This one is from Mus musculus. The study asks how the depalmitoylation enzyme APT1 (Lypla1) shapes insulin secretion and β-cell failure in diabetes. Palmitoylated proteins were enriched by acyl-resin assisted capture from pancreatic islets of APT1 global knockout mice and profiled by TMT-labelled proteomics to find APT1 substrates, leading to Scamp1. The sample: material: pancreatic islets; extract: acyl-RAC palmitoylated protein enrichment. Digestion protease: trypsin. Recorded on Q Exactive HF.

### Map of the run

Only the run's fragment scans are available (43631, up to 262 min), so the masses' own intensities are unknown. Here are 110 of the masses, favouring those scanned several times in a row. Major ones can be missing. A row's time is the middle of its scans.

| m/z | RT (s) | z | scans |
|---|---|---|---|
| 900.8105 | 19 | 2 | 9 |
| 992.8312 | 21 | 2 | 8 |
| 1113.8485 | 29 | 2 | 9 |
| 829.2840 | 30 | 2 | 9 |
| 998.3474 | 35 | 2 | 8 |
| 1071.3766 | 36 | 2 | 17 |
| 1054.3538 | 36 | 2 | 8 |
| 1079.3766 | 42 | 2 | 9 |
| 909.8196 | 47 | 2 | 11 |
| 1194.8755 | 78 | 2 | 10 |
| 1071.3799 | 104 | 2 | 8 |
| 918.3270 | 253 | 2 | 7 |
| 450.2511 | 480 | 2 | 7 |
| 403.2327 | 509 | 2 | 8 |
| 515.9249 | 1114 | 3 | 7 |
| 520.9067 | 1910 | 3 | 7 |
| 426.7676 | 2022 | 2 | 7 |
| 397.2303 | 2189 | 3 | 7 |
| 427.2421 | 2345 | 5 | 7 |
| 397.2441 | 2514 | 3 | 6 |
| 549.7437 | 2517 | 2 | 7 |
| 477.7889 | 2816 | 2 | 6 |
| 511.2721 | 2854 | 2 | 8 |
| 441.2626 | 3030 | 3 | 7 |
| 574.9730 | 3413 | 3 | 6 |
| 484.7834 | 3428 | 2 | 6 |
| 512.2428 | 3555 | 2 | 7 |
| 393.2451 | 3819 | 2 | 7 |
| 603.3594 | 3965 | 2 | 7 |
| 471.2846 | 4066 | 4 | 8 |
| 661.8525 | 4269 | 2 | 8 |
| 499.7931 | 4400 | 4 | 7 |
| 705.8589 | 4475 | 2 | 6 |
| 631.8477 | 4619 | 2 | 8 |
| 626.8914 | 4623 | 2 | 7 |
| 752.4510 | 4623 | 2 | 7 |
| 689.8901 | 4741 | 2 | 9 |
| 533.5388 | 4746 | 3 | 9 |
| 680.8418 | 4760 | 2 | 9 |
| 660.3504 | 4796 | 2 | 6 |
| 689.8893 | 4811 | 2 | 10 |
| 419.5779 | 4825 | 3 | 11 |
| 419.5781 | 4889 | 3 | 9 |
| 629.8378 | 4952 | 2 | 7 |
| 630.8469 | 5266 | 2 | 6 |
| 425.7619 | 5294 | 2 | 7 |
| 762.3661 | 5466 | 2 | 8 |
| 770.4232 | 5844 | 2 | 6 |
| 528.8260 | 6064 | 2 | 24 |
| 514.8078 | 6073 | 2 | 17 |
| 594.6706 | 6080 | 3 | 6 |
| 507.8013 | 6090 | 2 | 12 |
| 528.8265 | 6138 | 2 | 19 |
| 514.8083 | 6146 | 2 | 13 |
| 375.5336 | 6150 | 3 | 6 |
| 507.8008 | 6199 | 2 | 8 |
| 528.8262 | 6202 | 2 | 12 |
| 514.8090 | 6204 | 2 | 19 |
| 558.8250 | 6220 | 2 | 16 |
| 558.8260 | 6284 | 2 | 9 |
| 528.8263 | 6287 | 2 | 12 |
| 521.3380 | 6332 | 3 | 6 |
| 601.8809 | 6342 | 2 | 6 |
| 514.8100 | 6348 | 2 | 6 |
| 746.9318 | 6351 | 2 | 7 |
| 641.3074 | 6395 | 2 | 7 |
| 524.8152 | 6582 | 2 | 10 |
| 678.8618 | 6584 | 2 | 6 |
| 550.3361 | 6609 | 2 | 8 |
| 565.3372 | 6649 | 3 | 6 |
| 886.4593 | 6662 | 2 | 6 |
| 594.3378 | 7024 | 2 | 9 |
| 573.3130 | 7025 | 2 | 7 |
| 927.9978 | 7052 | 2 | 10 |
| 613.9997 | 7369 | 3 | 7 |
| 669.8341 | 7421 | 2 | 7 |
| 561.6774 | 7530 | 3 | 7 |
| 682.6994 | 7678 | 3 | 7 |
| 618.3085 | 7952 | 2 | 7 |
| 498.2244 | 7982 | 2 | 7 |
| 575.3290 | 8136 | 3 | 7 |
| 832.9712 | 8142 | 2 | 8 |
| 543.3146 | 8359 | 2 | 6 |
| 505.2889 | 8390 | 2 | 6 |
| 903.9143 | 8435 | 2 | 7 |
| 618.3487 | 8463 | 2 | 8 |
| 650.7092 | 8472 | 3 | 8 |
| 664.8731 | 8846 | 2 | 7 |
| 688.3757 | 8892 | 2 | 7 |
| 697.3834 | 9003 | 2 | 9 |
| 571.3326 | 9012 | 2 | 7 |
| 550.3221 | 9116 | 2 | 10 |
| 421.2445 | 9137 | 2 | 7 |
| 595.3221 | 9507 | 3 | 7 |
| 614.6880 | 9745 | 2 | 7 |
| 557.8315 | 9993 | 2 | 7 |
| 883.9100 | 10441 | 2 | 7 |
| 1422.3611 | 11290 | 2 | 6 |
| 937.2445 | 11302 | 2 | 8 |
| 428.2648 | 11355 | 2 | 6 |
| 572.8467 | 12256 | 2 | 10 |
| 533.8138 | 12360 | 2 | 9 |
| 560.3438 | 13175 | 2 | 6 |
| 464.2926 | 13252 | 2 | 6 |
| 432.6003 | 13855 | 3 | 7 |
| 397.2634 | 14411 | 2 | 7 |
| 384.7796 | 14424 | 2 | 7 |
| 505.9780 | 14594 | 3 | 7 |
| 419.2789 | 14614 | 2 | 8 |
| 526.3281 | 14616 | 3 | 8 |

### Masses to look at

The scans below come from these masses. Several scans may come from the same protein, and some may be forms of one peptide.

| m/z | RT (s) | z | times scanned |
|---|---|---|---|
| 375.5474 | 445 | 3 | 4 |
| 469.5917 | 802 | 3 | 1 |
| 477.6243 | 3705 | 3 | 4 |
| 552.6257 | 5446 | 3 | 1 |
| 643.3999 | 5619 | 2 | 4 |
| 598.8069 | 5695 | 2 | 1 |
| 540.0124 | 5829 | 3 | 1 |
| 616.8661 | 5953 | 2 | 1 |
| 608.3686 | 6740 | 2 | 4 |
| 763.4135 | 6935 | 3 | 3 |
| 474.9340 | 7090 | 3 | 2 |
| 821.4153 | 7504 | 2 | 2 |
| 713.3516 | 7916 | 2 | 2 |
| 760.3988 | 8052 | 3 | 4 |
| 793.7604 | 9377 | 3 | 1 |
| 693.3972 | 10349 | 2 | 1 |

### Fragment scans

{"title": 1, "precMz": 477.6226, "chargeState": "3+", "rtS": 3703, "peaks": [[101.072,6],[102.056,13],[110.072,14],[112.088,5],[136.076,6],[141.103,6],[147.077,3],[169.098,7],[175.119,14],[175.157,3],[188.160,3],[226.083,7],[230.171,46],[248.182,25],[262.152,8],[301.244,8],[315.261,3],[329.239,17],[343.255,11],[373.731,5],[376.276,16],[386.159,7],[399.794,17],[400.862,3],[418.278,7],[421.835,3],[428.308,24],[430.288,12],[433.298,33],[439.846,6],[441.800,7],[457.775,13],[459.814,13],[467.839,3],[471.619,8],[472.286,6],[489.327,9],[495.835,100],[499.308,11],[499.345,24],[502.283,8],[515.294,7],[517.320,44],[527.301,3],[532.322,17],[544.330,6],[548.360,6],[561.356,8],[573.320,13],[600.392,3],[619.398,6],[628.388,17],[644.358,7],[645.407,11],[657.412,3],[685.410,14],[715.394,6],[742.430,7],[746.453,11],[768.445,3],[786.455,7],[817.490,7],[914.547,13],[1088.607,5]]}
Ion assignments: {"376.28": "y1", "746.45": "y5", "373.73": "y5^2+", "817.49": "y6", "914.55": "y7", "457.78": "y7^2+", "1088.61": "y9", "343.26": "b1", "430.29": "b2", "517.32": "b3", "685.41": "b5", "499.31": "b3-H2O", "315.26": "a1", "489.33": "a3", "657.41": "a5", "471.62": "precursor-H2O^3+", "230.17": "cleaved tag"}
Putative peptide: [TMT6plex]-LSSPADAIAK[TMT6plex] (confidence 0.85)
Protein: Nuclear factor interleukin-3-regulated protein (Nfil3, O08750)

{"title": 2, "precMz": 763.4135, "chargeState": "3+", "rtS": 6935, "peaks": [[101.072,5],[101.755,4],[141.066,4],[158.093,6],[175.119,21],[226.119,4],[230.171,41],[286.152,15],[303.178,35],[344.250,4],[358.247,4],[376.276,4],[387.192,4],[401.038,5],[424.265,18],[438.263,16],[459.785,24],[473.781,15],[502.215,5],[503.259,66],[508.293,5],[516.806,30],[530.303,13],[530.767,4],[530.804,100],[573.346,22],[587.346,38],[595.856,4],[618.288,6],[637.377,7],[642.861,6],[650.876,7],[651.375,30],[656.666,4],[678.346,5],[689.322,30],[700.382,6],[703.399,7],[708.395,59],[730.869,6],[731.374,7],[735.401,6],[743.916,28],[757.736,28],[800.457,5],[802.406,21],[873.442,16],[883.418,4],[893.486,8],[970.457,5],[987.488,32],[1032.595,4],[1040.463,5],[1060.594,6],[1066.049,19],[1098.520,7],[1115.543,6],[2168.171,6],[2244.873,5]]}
Ion assignments: {"175.12": "y1", "303.18": "y2", "503.26": "y4", "618.29": "y5", "689.32": "y6", "802.41": "y7", "873.44": "y8", "987.49": "y9", "1115.54": "y10", "358.25": "b2^2+", "438.26": "b3^2+", "473.78": "b4^2+", "1060.59": "b5", "530.80": "b5^2+", "587.35": "b6^2+", "651.38": "b7^2+", "708.40": "b8^2+", "743.92": "b9^2+", "800.46": "b10^2+", "893.49": "b12^2+", "158.09": "y1-NH3", "286.15": "y2-NH3", "970.46": "y9-NH3", "1098.52": "y10-NH3", "642.86": "b7-NH3^2+", "735.40": "b9-NH3^2+", "757.74": "precursor-NH3^3+", "101.07": "imm(Q)", "230.17": "cleaved tag"}
Putative peptide: [TMT6plex]-K[TMT6plex]QC[Carbamidomethyl]ANLQNAIADAEQR (confidence 0.99)

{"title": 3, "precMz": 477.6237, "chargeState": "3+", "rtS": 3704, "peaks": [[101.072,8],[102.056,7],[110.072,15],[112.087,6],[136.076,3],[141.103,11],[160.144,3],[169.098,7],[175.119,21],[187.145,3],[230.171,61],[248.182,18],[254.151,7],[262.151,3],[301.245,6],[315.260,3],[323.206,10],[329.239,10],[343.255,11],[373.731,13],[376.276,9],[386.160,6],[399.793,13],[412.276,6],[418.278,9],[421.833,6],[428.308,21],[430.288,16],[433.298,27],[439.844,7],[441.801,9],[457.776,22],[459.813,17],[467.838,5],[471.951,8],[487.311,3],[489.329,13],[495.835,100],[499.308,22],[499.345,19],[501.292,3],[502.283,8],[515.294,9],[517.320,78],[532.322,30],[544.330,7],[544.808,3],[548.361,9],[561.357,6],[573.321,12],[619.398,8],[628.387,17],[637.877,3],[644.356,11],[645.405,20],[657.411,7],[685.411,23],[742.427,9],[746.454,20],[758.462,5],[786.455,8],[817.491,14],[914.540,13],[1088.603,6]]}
Same precursor as scan 1 and at about the same time. Shared peaks include that scan's b5, y1, y5, y5^2+, y6, y7, y7^2+ and y9.
Ion assignments: {"376.28": "y1", "746.45": "y5", "373.73": "y5^2+", "817.49": "y6", "914.54": "y7", "457.78": "y7^2+", "501.29": "y8^2+", "1088.60": "y9", "544.81": "y9^2+", "343.26": "b1", "430.29": "b2", "517.32": "b3", "685.41": "b5", "412.28": "b2-H2O", "499.31": "b3-H2O", "315.26": "a1", "489.33": "a3", "657.41": "a5", "471.95": "precursor-NH3^3+", "230.17": "cleaved tag"}
Putative peptide: [TMT6plex]-LSSPADAIAK[TMT6plex] (confidence 0.90)
Protein: Nuclear factor interleukin-3-regulated protein (Nfil3, O08750)

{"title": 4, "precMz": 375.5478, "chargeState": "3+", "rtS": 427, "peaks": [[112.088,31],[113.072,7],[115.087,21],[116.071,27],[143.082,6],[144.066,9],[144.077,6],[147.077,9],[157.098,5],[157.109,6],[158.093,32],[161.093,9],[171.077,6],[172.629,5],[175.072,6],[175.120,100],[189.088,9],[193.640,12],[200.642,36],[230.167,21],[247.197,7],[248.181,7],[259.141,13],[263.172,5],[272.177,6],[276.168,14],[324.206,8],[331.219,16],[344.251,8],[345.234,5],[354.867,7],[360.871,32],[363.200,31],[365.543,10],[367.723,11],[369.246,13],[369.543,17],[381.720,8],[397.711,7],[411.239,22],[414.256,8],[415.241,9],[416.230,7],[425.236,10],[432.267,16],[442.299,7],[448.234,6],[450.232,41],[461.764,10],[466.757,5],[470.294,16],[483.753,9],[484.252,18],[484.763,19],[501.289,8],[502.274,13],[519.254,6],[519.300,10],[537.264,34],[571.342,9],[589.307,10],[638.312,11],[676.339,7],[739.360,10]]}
Ion assignments: {"175.12": "y1", "276.17": "y2", "363.20": "y3", "450.23": "y4", "537.26": "y5", "638.31": "y6", "739.36": "y7", "193.64": "b1^2+", "381.72": "b5^2+", "425.24": "b6^2+", "157.11": "y1-H2O", "158.09": "y1-NH3", "259.14": "y2-NH3", "519.25": "y5-H2O", "470.29": "b2-NH3", "571.34": "b3-NH3", "416.23": "b6-H2O^2+", "466.76": "b7-H2O^2+", "369.54": "precursor-H2O^3+", "147.08": "int. SS-CO", "161.09": "int. TS-CO", "171.08": "int. TS-H2O", "175.07": "int. SS", "189.09": "int. TS", "112.09": "imm(R-NH3)"}
Putative peptide: [TMT6plex]-RTTSSSTR (confidence 0.90)

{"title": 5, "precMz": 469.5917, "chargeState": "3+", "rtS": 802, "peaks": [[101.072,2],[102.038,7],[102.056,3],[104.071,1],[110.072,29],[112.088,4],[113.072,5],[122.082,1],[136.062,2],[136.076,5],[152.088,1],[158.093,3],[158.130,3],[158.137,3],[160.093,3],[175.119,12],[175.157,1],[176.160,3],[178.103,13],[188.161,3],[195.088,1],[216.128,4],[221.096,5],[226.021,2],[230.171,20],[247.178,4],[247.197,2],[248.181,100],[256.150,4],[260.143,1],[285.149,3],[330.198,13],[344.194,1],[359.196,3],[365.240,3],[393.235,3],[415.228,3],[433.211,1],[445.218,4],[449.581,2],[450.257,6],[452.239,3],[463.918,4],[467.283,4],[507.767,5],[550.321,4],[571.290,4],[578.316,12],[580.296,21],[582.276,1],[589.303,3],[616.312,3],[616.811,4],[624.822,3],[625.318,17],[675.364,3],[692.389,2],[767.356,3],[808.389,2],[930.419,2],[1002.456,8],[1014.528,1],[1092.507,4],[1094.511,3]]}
Ion assignments: {"692.39": "y4", "415.23": "y5^2+", "1014.53": "y7", "507.77": "y7^2+", "393.24": "b1", "578.32": "b3", "675.36": "y4-NH3", "365.24": "a1", "550.32": "a3", "463.92": "precursor-NH3^3+", "101.07": "imm(Q)", "110.07": "imm(H)", "136.08": "imm(Y)", "230.17": "cleaved tag"}
Putative peptide: [TMT6plex]-YQGHMQGK[TMT6plex] (confidence 0.70)
Protein: PEX5-related protein (Pex5l, F8SLP8), if the peptide is right

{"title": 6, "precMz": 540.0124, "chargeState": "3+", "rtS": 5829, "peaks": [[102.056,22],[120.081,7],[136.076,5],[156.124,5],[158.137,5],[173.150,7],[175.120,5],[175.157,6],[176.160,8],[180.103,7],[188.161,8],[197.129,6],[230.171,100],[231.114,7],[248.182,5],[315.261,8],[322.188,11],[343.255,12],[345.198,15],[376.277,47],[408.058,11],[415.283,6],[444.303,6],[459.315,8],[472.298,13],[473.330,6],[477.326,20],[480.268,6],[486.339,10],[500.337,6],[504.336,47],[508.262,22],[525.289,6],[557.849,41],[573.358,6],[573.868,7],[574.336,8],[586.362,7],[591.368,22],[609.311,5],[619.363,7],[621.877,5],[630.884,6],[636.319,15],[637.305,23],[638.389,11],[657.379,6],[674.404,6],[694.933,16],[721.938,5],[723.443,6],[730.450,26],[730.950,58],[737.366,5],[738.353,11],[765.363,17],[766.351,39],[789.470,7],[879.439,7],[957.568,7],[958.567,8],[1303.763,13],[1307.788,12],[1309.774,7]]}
Ion assignments: {"376.28": "y1", "504.34": "y3", "619.36": "y4", "789.47": "y6", "573.87": "y7^2+", "638.39": "y8^2+", "343.26": "b1", "472.30": "b2", "415.28": "b3^2+", "500.34": "b5^2+", "557.85": "b6^2+", "586.36": "b7^2+", "621.88": "b8^2+", "315.26": "a1", "444.30": "a2", "102.06": "imm(E)", "230.17": "cleaved tag"}
Putative peptide: [TMT6plex]-LEK[TMT6plex]GLDGAK[TMT6plex] (confidence 0.99)

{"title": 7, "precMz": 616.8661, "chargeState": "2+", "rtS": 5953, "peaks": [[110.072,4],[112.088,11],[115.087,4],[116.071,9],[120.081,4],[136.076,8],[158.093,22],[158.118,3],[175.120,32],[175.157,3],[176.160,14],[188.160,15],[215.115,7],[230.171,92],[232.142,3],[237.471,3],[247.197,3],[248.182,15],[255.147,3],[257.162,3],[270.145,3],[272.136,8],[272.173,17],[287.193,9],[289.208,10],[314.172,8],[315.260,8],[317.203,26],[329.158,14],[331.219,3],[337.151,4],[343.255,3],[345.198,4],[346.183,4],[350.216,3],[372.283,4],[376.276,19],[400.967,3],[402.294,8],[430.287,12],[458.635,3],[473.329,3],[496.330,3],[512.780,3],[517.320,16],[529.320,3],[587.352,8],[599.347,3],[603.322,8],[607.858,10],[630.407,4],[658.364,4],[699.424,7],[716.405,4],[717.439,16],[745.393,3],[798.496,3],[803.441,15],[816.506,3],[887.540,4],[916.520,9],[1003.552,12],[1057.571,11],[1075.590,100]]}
Ion assignments: {"346.18": "y4", "603.32": "y7", "716.41": "y8", "803.44": "y9", "916.52": "y10", "317.20": "b1", "430.29": "b2", "517.32": "b3", "630.41": "b4", "717.44": "b5", "816.51": "b6", "887.54": "b7", "329.16": "y4-NH3", "699.42": "b5-H2O", "798.50": "b6-H2O", "289.21": "a1", "402.29": "a2", "607.86": "precursor-H2O^2+", "112.09": "imm(R-NH3)", "230.17": "cleaved tag"}
Putative peptide: [TMT6plex]-SISISVARGGG (confidence 0.99)

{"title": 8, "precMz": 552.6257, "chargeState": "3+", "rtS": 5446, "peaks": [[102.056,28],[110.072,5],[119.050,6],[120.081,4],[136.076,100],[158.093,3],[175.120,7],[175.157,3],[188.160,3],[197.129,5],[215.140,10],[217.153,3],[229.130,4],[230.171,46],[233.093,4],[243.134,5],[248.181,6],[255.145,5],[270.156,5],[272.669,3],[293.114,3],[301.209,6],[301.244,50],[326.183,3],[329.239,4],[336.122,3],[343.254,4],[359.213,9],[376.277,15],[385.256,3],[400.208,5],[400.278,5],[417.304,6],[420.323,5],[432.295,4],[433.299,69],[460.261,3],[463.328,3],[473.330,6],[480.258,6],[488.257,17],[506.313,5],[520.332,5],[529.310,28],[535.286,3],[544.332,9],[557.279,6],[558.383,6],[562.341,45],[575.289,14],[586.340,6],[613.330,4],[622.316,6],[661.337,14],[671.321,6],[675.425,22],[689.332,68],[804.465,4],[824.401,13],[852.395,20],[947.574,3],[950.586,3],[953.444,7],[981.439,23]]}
Ion assignments: {"376.28": "y1", "433.30": "y2", "217.15": "y2^2+", "562.34": "y3", "675.43": "y4", "804.47": "y5", "359.21": "b1", "488.26": "b2", "575.29": "b3", "689.33": "b4", "852.40": "b5", "981.44": "b6", "544.33": "y3-H2O", "272.67": "y3-H2O^2+", "557.28": "b3-H2O", "671.32": "b4-H2O", "460.26": "a2", "661.34": "a4", "824.40": "a5", "953.44": "a6", "215.14": "int. EL-CO", "243.13": "int. EL", "293.11": "int. YE", "102.06": "imm(E)", "136.08": "imm(Y)", "230.17": "cleaved tag"}
Putative peptide: [TMT6plex]-EESNYELEGK[TMT6plex] (confidence 0.99)

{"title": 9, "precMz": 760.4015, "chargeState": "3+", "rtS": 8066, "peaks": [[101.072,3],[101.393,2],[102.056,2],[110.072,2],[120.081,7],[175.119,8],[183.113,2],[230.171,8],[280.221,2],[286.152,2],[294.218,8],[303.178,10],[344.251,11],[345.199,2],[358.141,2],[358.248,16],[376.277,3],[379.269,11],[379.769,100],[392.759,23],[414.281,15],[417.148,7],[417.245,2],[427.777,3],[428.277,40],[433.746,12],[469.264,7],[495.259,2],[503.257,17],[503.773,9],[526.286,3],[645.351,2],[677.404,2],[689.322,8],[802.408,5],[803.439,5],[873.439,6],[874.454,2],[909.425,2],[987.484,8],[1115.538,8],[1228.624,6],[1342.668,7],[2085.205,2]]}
Against scan 2, the neutral mass is about 9.04 Da lighter. The peaks in common include that scan's y1, y2, y4, y6, y7, y8, y9 and y10. Moved by the same mass, divided by the ion's charge: that scan's b3^2+ to 433.75, b4^2+ to 469.26, b5^2+ to 526.29.
Ion assignments: {"175.12": "y1", "303.18": "y2", "503.26": "y4", "689.32": "y6", "802.41": "y7", "873.44": "y8", "987.48": "y9", "1115.54": "y10", "1228.62": "y11", "1342.67": "y12", "294.22": "b1^2+", "358.25": "b2^2+", "433.75": "b3^2+", "469.26": "b4^2+", "526.29": "b5^2+", "286.15": "y2-NH3", "101.07": "imm(Q)", "102.06": "imm(E)", "230.17": "cleaved tag"}
Putative peptide: [TMT6plex]-K[TMT6plex]QC[Trioxidation]ANLQNAIADAEQR (confidence 0.90)

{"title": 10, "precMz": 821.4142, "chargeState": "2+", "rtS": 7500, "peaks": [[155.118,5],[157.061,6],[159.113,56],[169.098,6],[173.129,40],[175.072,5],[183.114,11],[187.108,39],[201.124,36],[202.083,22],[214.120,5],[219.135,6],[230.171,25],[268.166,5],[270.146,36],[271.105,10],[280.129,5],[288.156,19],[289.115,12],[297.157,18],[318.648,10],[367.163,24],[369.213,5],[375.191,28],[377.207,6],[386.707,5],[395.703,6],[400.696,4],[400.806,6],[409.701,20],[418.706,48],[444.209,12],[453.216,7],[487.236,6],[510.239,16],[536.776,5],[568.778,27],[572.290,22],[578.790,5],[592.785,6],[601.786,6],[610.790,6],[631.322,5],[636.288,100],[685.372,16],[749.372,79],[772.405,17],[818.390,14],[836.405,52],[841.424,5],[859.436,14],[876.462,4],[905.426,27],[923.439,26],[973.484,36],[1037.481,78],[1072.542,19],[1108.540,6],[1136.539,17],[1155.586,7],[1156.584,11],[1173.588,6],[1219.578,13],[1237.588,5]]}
Ion assignments: {"219.14": "y2", "377.21": "b1", "636.29": "b4", "749.37": "b5", "836.41": "b6", "923.44": "b7", "1037.48": "b8", "1136.54": "b9", "1237.59": "b10", "201.12": "y2-H2O", "288.16": "y3-H2O", "572.29": "b4-CH4SO", "685.37": "b5-CH4SO", "772.41": "b6-CH4SO", "818.39": "b6-H2O", "859.44": "b7-CH4SO", "905.43": "b7-H2O", "973.48": "b8-CH4SO", "1219.58": "b10-H2O", "271.11": "int. SSN-H2O", "289.12": "int. SSN", "230.17": "cleaved tag"}
Putative peptide: [TMT6plex]-M[Oxidation]SGDLSSNVTVSVT (confidence 0.99)

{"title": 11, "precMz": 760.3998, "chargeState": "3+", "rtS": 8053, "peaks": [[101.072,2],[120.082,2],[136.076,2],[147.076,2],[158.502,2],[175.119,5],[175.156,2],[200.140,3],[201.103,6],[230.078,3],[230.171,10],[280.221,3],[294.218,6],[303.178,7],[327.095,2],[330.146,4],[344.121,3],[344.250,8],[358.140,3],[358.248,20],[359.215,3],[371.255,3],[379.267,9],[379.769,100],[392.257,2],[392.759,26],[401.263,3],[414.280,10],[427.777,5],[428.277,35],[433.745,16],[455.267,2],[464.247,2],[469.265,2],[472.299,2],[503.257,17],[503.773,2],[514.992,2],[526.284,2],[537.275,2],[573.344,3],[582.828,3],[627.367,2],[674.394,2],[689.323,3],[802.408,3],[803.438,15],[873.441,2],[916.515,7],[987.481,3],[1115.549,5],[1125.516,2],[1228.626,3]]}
Same precursor as scan 9 and at about the same time. Recurring here: scan 9's y2, y4, y6, y7, y8, y9, y10 and y11.
Ion assignments: {"175.12": "y1", "303.18": "y2", "503.26": "y4", "689.32": "y6", "802.41": "y7", "873.44": "y8", "987.48": "y9", "1115.55": "y10", "1228.63": "y11", "294.22": "b1^2+", "358.25": "b2^2+", "433.75": "b3^2+", "469.27": "b4^2+", "526.28": "b5^2+", "582.83": "b6^2+", "101.07": "imm(Q)", "230.17": "cleaved tag"}
Putative peptide: [TMT6plex]-K[TMT6plex]QC[Trioxidation]ANLQNAIADAEQR (confidence 0.90)

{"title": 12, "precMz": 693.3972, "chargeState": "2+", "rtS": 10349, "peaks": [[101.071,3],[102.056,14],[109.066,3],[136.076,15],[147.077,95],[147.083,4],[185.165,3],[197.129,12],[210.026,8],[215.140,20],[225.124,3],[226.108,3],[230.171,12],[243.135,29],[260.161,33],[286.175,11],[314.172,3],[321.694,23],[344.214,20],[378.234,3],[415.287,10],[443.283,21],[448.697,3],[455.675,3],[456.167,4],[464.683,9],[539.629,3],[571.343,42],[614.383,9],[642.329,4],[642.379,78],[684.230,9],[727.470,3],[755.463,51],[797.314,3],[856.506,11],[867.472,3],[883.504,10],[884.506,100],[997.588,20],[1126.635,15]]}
Ion assignments: {"147.08": "y1", "260.16": "y2", "344.21": "b1", "443.28": "b2", "571.34": "b3", "642.38": "b4", "755.46": "b5", "884.51": "b6", "997.59": "b7", "1126.64": "b8", "243.14": "y2-NH3", "867.47": "b6-NH3", "415.29": "a2", "614.38": "a4", "727.47": "a5", "856.51": "a6", "314.17": "int. ALE", "101.07": "imm(Q)", "102.06": "imm(E)", "230.17": "cleaved tag"}
Putative peptide: [TMT6plex]-NVQALEIELQ (confidence 0.99)

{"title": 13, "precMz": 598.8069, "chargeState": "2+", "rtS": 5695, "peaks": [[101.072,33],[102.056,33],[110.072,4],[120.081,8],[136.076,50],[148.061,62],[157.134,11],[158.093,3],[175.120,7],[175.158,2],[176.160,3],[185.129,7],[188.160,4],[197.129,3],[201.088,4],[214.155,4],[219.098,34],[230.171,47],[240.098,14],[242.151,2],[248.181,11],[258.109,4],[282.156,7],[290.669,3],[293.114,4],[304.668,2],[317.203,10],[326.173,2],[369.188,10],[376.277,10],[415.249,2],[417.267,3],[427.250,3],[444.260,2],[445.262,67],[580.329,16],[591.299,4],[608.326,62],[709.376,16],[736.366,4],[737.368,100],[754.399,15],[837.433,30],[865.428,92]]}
Ion assignments: {"148.06": "y1", "219.10": "y2", "317.20": "b1", "445.26": "b2", "608.33": "b3", "737.37": "b4", "865.43": "b5", "201.09": "y2-H2O", "427.25": "b2-H2O", "591.30": "b3-NH3", "417.27": "a2", "580.33": "a3", "709.38": "a4", "837.43": "a5", "157.13": "int. LA-CO", "185.13": "int. LA", "214.16": "int. QL-CO", "240.10": "int. EQ-H2O", "242.15": "int. QL", "258.11": "int. EQ", "293.11": "int. YE", "101.07": "imm(Q)", "102.06": "imm(E)", "136.08": "imm(Y)", "230.17": "cleaved tag"}
Putative peptide: [TMT6plex]-SQYEQLAE (confidence 0.99)

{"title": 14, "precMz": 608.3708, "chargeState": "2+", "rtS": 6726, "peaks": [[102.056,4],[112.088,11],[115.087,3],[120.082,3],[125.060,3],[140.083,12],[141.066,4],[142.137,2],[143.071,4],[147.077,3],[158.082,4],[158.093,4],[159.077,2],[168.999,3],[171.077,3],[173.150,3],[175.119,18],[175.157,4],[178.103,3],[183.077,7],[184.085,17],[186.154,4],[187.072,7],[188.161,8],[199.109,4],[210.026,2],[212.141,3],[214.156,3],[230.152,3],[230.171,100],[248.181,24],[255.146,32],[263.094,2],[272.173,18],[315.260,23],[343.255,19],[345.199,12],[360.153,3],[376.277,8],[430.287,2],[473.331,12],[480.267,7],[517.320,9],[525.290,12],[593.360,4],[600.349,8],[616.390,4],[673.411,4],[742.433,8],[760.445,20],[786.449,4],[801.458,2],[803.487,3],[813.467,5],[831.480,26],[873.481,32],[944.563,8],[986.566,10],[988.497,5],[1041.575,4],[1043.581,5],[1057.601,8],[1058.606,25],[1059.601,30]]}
Ion assignments: {"175.12": "y1", "272.17": "y2", "600.35": "y6", "786.45": "y8", "873.48": "y9", "343.26": "b1", "430.29": "b2", "517.32": "b3", "616.39": "b4", "673.41": "b5", "760.45": "b6", "831.48": "b7", "944.56": "b8", "158.09": "y1-NH3", "255.15": "y2-NH3", "742.43": "b6-H2O", "813.47": "b7-H2O", "315.26": "a1", "803.49": "a7", "112.09": "imm(R-NH3)", "230.17": "cleaved tag"}
Putative peptide: [TMT6plex]-ISSVGSALPR (confidence 0.99)
Protein: Type 2 phosphatidylinositol 4,5-bisphosphate 4-phosphatase (Pip4p2, Q9CZX7)

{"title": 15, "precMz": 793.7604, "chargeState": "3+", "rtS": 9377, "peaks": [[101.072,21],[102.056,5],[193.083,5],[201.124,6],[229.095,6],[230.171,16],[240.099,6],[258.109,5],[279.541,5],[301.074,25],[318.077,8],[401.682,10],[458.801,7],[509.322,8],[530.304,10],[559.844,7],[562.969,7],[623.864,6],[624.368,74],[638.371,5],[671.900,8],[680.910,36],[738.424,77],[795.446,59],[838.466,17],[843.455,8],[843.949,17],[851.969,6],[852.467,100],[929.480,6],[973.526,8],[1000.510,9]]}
Ion assignments: {"193.08": "y2", "458.80": "b4^2+", "509.32": "b5^2+", "559.84": "b6^2+", "624.37": "b7^2+", "680.91": "b8^2+", "738.42": "b9^2+", "795.45": "b10^2+", "852.47": "b11^2+", "973.53": "b13^2+", "671.90": "b8-H2O^2+", "843.46": "b11-H2O^2+", "843.95": "b11-NH3^2+", "201.12": "int. IS", "229.10": "int. NN", "240.10": "int. EQ-H2O", "258.11": "int. EQ", "101.07": "imm(Q)", "102.06": "imm(E)", "230.17": "cleaved tag"}
Putative peptide: [TMT6plex]-SK[TMT6plex]ELTTEIDNNIEQISS (confidence 0.99)

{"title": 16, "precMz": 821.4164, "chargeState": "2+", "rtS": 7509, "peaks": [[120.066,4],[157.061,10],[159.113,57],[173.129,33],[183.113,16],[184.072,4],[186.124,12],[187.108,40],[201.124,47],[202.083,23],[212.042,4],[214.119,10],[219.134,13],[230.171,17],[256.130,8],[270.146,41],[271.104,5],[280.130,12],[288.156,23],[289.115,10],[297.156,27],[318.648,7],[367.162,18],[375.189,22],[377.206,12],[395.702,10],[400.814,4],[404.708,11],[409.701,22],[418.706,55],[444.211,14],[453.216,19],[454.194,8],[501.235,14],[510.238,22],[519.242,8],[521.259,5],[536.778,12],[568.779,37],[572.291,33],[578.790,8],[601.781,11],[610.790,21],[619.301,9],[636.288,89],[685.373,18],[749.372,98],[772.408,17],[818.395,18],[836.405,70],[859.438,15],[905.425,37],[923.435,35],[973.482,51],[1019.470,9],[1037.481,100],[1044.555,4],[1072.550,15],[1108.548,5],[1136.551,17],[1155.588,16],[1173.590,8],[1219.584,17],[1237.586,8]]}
The same precursor as scan 10 and at about the same time. Shared peaks include scan 10's b4, b5, b6, b7, b8, b9, b10 and y2.
Ion assignments: {"120.07": "y1", "219.13": "y2", "377.21": "b1", "521.26": "b3", "636.29": "b4", "749.37": "b5", "836.41": "b6", "923.44": "b7", "1037.48": "b8", "1136.55": "b9", "1237.59": "b10", "201.12": "y2-H2O", "288.16": "y3-H2O", "572.29": "b4-CH4SO", "685.37": "b5-CH4SO", "772.41": "b6-CH4SO", "818.40": "b6-H2O", "859.44": "b7-CH4SO", "905.43": "b7-H2O", "973.48": "b8-CH4SO", "1019.47": "b8-H2O", "1072.55": "b9-CH4SO", "1173.59": "b10-CH4SO", "1219.58": "b10-H2O", "1108.55": "a9", "159.11": "int. VS-CO", "184.07": "int. SN-H2O", "186.12": "int. NV-CO", "187.11": "int. VS", "202.08": "int. SN", "214.12": "int. NV", "271.10": "int. SSN-H2O", "289.12": "int. SSN", "230.17": "cleaved tag"}
Putative peptide: [TMT6plex]-M[Oxidation]SGDLSSNVTVSVT (confidence 0.99)

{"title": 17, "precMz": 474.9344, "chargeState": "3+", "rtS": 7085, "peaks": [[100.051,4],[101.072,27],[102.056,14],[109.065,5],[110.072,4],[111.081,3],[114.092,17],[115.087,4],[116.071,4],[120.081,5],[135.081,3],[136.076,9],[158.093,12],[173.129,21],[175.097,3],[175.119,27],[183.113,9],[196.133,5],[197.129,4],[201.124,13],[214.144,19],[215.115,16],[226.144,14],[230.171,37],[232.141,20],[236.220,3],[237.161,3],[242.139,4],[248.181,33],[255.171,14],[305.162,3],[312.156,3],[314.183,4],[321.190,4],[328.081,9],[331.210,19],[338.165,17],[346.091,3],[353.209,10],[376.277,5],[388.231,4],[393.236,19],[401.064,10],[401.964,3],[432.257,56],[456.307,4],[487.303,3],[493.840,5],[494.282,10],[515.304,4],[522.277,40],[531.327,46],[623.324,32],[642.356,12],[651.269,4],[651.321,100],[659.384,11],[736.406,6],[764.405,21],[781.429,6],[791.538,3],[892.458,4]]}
Ion assignments: {"175.12": "y1", "232.14": "y2", "331.21": "y3", "432.26": "y4", "531.33": "y5", "659.38": "y6", "393.24": "b1", "522.28": "b2", "651.32": "b3", "764.41": "b4", "892.46": "b5", "158.09": "y1-NH3", "215.12": "y2-NH3", "314.18": "y3-NH3", "642.36": "y6-NH3", "321.19": "y6-H2O^2+", "494.28": "a2", "623.32": "a3", "736.41": "a4", "173.13": "int. VT-CO", "183.11": "int. VT-H2O", "201.12": "int. VT", "101.07": "imm(Q)", "102.06": "imm(E)", "136.08": "imm(Y)", "230.17": "cleaved tag"}
Putative peptide: [TMT6plex]-YEELQVTVGR (confidence 0.99)

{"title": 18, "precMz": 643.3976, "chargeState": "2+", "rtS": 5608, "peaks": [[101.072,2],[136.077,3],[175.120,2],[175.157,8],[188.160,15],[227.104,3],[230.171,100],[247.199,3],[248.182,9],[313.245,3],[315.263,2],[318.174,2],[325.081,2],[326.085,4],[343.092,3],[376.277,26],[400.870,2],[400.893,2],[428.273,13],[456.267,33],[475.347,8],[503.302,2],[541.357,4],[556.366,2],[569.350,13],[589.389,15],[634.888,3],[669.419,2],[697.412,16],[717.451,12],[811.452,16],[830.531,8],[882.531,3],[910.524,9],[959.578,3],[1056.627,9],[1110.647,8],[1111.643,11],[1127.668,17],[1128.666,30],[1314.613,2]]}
Ion assignments: {"376.28": "y1", "475.35": "y2", "589.39": "y3", "717.45": "y4", "830.53": "y5", "959.58": "y6", "456.27": "b2", "569.35": "b3", "697.41": "b4", "811.45": "b5", "910.52": "b6", "428.27": "a2", "541.36": "a3", "669.42": "a4", "882.53": "a6", "634.89": "precursor-NH3^2+", "101.07": "imm(Q)", "230.17": "cleaved tag"}
Putative peptide: [TMT6plex]-PEIQNVK[TMT6plex] (confidence 0.99)

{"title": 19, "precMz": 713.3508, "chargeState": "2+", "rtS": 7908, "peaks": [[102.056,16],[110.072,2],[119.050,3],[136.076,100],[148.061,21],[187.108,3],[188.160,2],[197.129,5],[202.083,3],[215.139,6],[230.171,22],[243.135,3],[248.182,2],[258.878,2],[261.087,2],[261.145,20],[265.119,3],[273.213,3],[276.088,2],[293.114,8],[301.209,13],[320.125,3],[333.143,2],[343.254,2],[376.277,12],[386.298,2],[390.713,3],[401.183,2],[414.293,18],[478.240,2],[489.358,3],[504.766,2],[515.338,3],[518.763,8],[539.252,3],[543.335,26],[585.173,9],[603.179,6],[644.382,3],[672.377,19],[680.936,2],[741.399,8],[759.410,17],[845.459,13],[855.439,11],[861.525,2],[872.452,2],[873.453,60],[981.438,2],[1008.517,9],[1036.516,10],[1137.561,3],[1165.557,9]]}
Ion assignments: {"148.06": "y1", "261.15": "y2", "301.21": "b1", "414.29": "b2", "543.34": "b3", "672.38": "b4", "759.41": "b5", "873.45": "b6", "1036.52": "b7", "1165.56": "b8", "243.14": "y2-H2O", "741.40": "b5-H2O", "855.44": "b6-H2O", "273.21": "a1", "386.30": "a2", "515.34": "a3", "644.38": "a4", "845.46": "a6", "1008.52": "a7", "1137.56": "a8", "202.08": "int. SN", "265.12": "int. YE-CO", "293.11": "int. YE", "102.06": "imm(E)", "136.08": "imm(Y)", "230.17": "cleaved tag"}
Putative peptide: [TMT6plex]-ALEESNYELE (confidence 0.99)

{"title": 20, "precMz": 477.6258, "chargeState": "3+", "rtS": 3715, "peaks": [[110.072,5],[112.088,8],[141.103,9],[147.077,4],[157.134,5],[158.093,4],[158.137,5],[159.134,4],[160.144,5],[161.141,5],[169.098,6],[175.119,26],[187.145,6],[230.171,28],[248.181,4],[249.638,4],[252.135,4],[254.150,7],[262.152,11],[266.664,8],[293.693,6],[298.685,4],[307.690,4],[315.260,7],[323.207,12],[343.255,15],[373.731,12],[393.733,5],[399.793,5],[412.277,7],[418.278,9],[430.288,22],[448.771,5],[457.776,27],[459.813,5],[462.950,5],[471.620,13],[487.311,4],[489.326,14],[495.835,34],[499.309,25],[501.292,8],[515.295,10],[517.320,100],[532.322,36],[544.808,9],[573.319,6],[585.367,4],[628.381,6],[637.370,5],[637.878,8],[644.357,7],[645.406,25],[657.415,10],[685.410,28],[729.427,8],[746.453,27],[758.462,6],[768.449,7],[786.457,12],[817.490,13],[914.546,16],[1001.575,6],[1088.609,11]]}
Ion assignments: {"746.45": "y5", "373.73": "y5^2+", "817.49": "y6", "914.55": "y7", "457.78": "y7^2+", "1001.58": "y8", "501.29": "y8^2+", "1088.61": "y9", "544.81": "y9^2+", "343.26": "b1", "430.29": "b2", "517.32": "b3", "685.41": "b5", "729.43": "y5-NH3", "448.77": "y7-H2O^2+", "412.28": "b2-H2O", "499.31": "b3-H2O", "315.26": "a1", "489.33": "a3", "471.62": "precursor-H2O^3+", "141.10": "int. PA-CO", "169.10": "int. PA", "230.17": "cleaved tag"}
Putative peptide: [TMT6plex]-LSSPADAIAK[TMT6plex] (confidence 0.35)
Protein: Nuclear factor interleukin-3-regulated protein (Nfil3, O08750), if the peptide is right

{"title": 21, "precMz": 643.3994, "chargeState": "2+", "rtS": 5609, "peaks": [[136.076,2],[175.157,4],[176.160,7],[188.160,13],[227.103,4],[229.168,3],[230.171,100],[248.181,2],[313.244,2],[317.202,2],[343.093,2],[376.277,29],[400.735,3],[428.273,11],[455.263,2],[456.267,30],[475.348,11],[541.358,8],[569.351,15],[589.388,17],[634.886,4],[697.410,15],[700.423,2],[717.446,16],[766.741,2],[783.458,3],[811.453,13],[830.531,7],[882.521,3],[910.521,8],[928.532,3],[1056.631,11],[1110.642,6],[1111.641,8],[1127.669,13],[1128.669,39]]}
Same precursor as scan 18 and at about the same time. The peaks in common include that scan's b4, b5, b6, y1, y2, y3, y4 and y5.
Ion assignments: {"376.28": "y1", "475.35": "y2", "589.39": "y3", "717.45": "y4", "830.53": "y5", "456.27": "b2", "569.35": "b3", "697.41": "b4", "811.45": "b5", "910.52": "b6", "700.42": "y4-NH3", "428.27": "a2", "541.36": "a3", "783.46": "a5", "882.52": "a6", "634.89": "precursor-NH3^2+", "455.26": "int. IQNV", "230.17": "cleaved tag"}
Putative peptide: [TMT6plex]-PEIQNVK[TMT6plex] (confidence 0.99)

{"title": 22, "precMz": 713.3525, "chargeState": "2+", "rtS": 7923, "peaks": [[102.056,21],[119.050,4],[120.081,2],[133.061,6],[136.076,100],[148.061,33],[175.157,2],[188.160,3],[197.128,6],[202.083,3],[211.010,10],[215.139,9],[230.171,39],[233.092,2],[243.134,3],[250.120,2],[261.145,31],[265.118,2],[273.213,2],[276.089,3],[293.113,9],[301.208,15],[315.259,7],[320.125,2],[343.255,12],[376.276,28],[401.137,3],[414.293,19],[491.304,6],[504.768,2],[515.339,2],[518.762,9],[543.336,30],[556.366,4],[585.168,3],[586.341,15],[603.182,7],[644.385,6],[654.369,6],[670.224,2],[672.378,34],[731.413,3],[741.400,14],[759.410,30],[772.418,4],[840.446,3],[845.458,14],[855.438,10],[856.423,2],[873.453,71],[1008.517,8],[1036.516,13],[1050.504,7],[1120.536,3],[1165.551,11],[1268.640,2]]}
The same precursor as scan 19 and at about the same time. Recurring here: that scan's b3, b4, b5, b6, b7, b8, y1 and y2.
Ion assignments: {"148.06": "y1", "261.15": "y2", "301.21": "b1", "414.29": "b2", "543.34": "b3", "672.38": "b4", "759.41": "b5", "873.45": "b6", "1036.52": "b7", "1165.55": "b8", "243.13": "y2-H2O", "654.37": "b4-H2O", "741.40": "b5-H2O", "855.44": "b6-H2O", "856.42": "b6-NH3", "273.21": "a1", "515.34": "a3", "644.39": "a4", "731.41": "a5", "845.46": "a6", "1008.52": "a7", "202.08": "int. SN", "265.12": "int. YE-CO", "293.11": "int. YE", "102.06": "imm(E)", "136.08": "imm(Y)", "230.17": "cleaved tag"}
Putative peptide: [TMT6plex]-ALEESNYELE (confidence 0.99)

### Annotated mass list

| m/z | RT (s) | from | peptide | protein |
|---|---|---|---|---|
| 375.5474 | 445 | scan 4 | [TMT6plex]-RTTSSSTR | - |
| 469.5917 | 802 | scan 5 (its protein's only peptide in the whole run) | [TMT6plex]-YQGHMQGK[TMT6plex] (uncertain) | Pex5l, if the peptide is right (rests on one peptide) |
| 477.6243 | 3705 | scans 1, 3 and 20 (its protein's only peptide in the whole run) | [TMT6plex]-LSSPADAIAK[TMT6plex] | Nfil3 (rests on one peptide) |
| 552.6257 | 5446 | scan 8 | [TMT6plex]-EESNYELEGK[TMT6plex] | - |
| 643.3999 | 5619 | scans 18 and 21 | [TMT6plex]-PEIQNVK[TMT6plex] | - |
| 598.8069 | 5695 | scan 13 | [TMT6plex]-SQYEQLAE | - |
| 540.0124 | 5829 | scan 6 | [TMT6plex]-LEK[TMT6plex]GLDGAK[TMT6plex] | - |
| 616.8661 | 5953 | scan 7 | [TMT6plex]-SISISVARGGG | - |
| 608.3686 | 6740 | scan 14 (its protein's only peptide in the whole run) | [TMT6plex]-ISSVGSALPR | Pip4p2 (rests on one peptide) |
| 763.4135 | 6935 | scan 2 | [TMT6plex]-K[TMT6plex]QC[Carbamidomethyl]ANLQNAIADAEQR | - |
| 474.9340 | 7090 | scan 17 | [TMT6plex]-YEELQVTVGR | - |
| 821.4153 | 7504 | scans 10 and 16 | [TMT6plex]-M[Oxidation]SGDLSSNVTVSVT | - |
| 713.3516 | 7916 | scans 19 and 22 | [TMT6plex]-ALEESNYELE | - |
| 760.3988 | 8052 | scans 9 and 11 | [TMT6plex]-K[TMT6plex]QC[Trioxidation]ANLQNAIADAEQR | - |
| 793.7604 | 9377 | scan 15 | [TMT6plex]-SK[TMT6plex]ELTTEIDNNIEQISS | - |
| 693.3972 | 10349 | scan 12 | [TMT6plex]-NVQALEIELQ | - |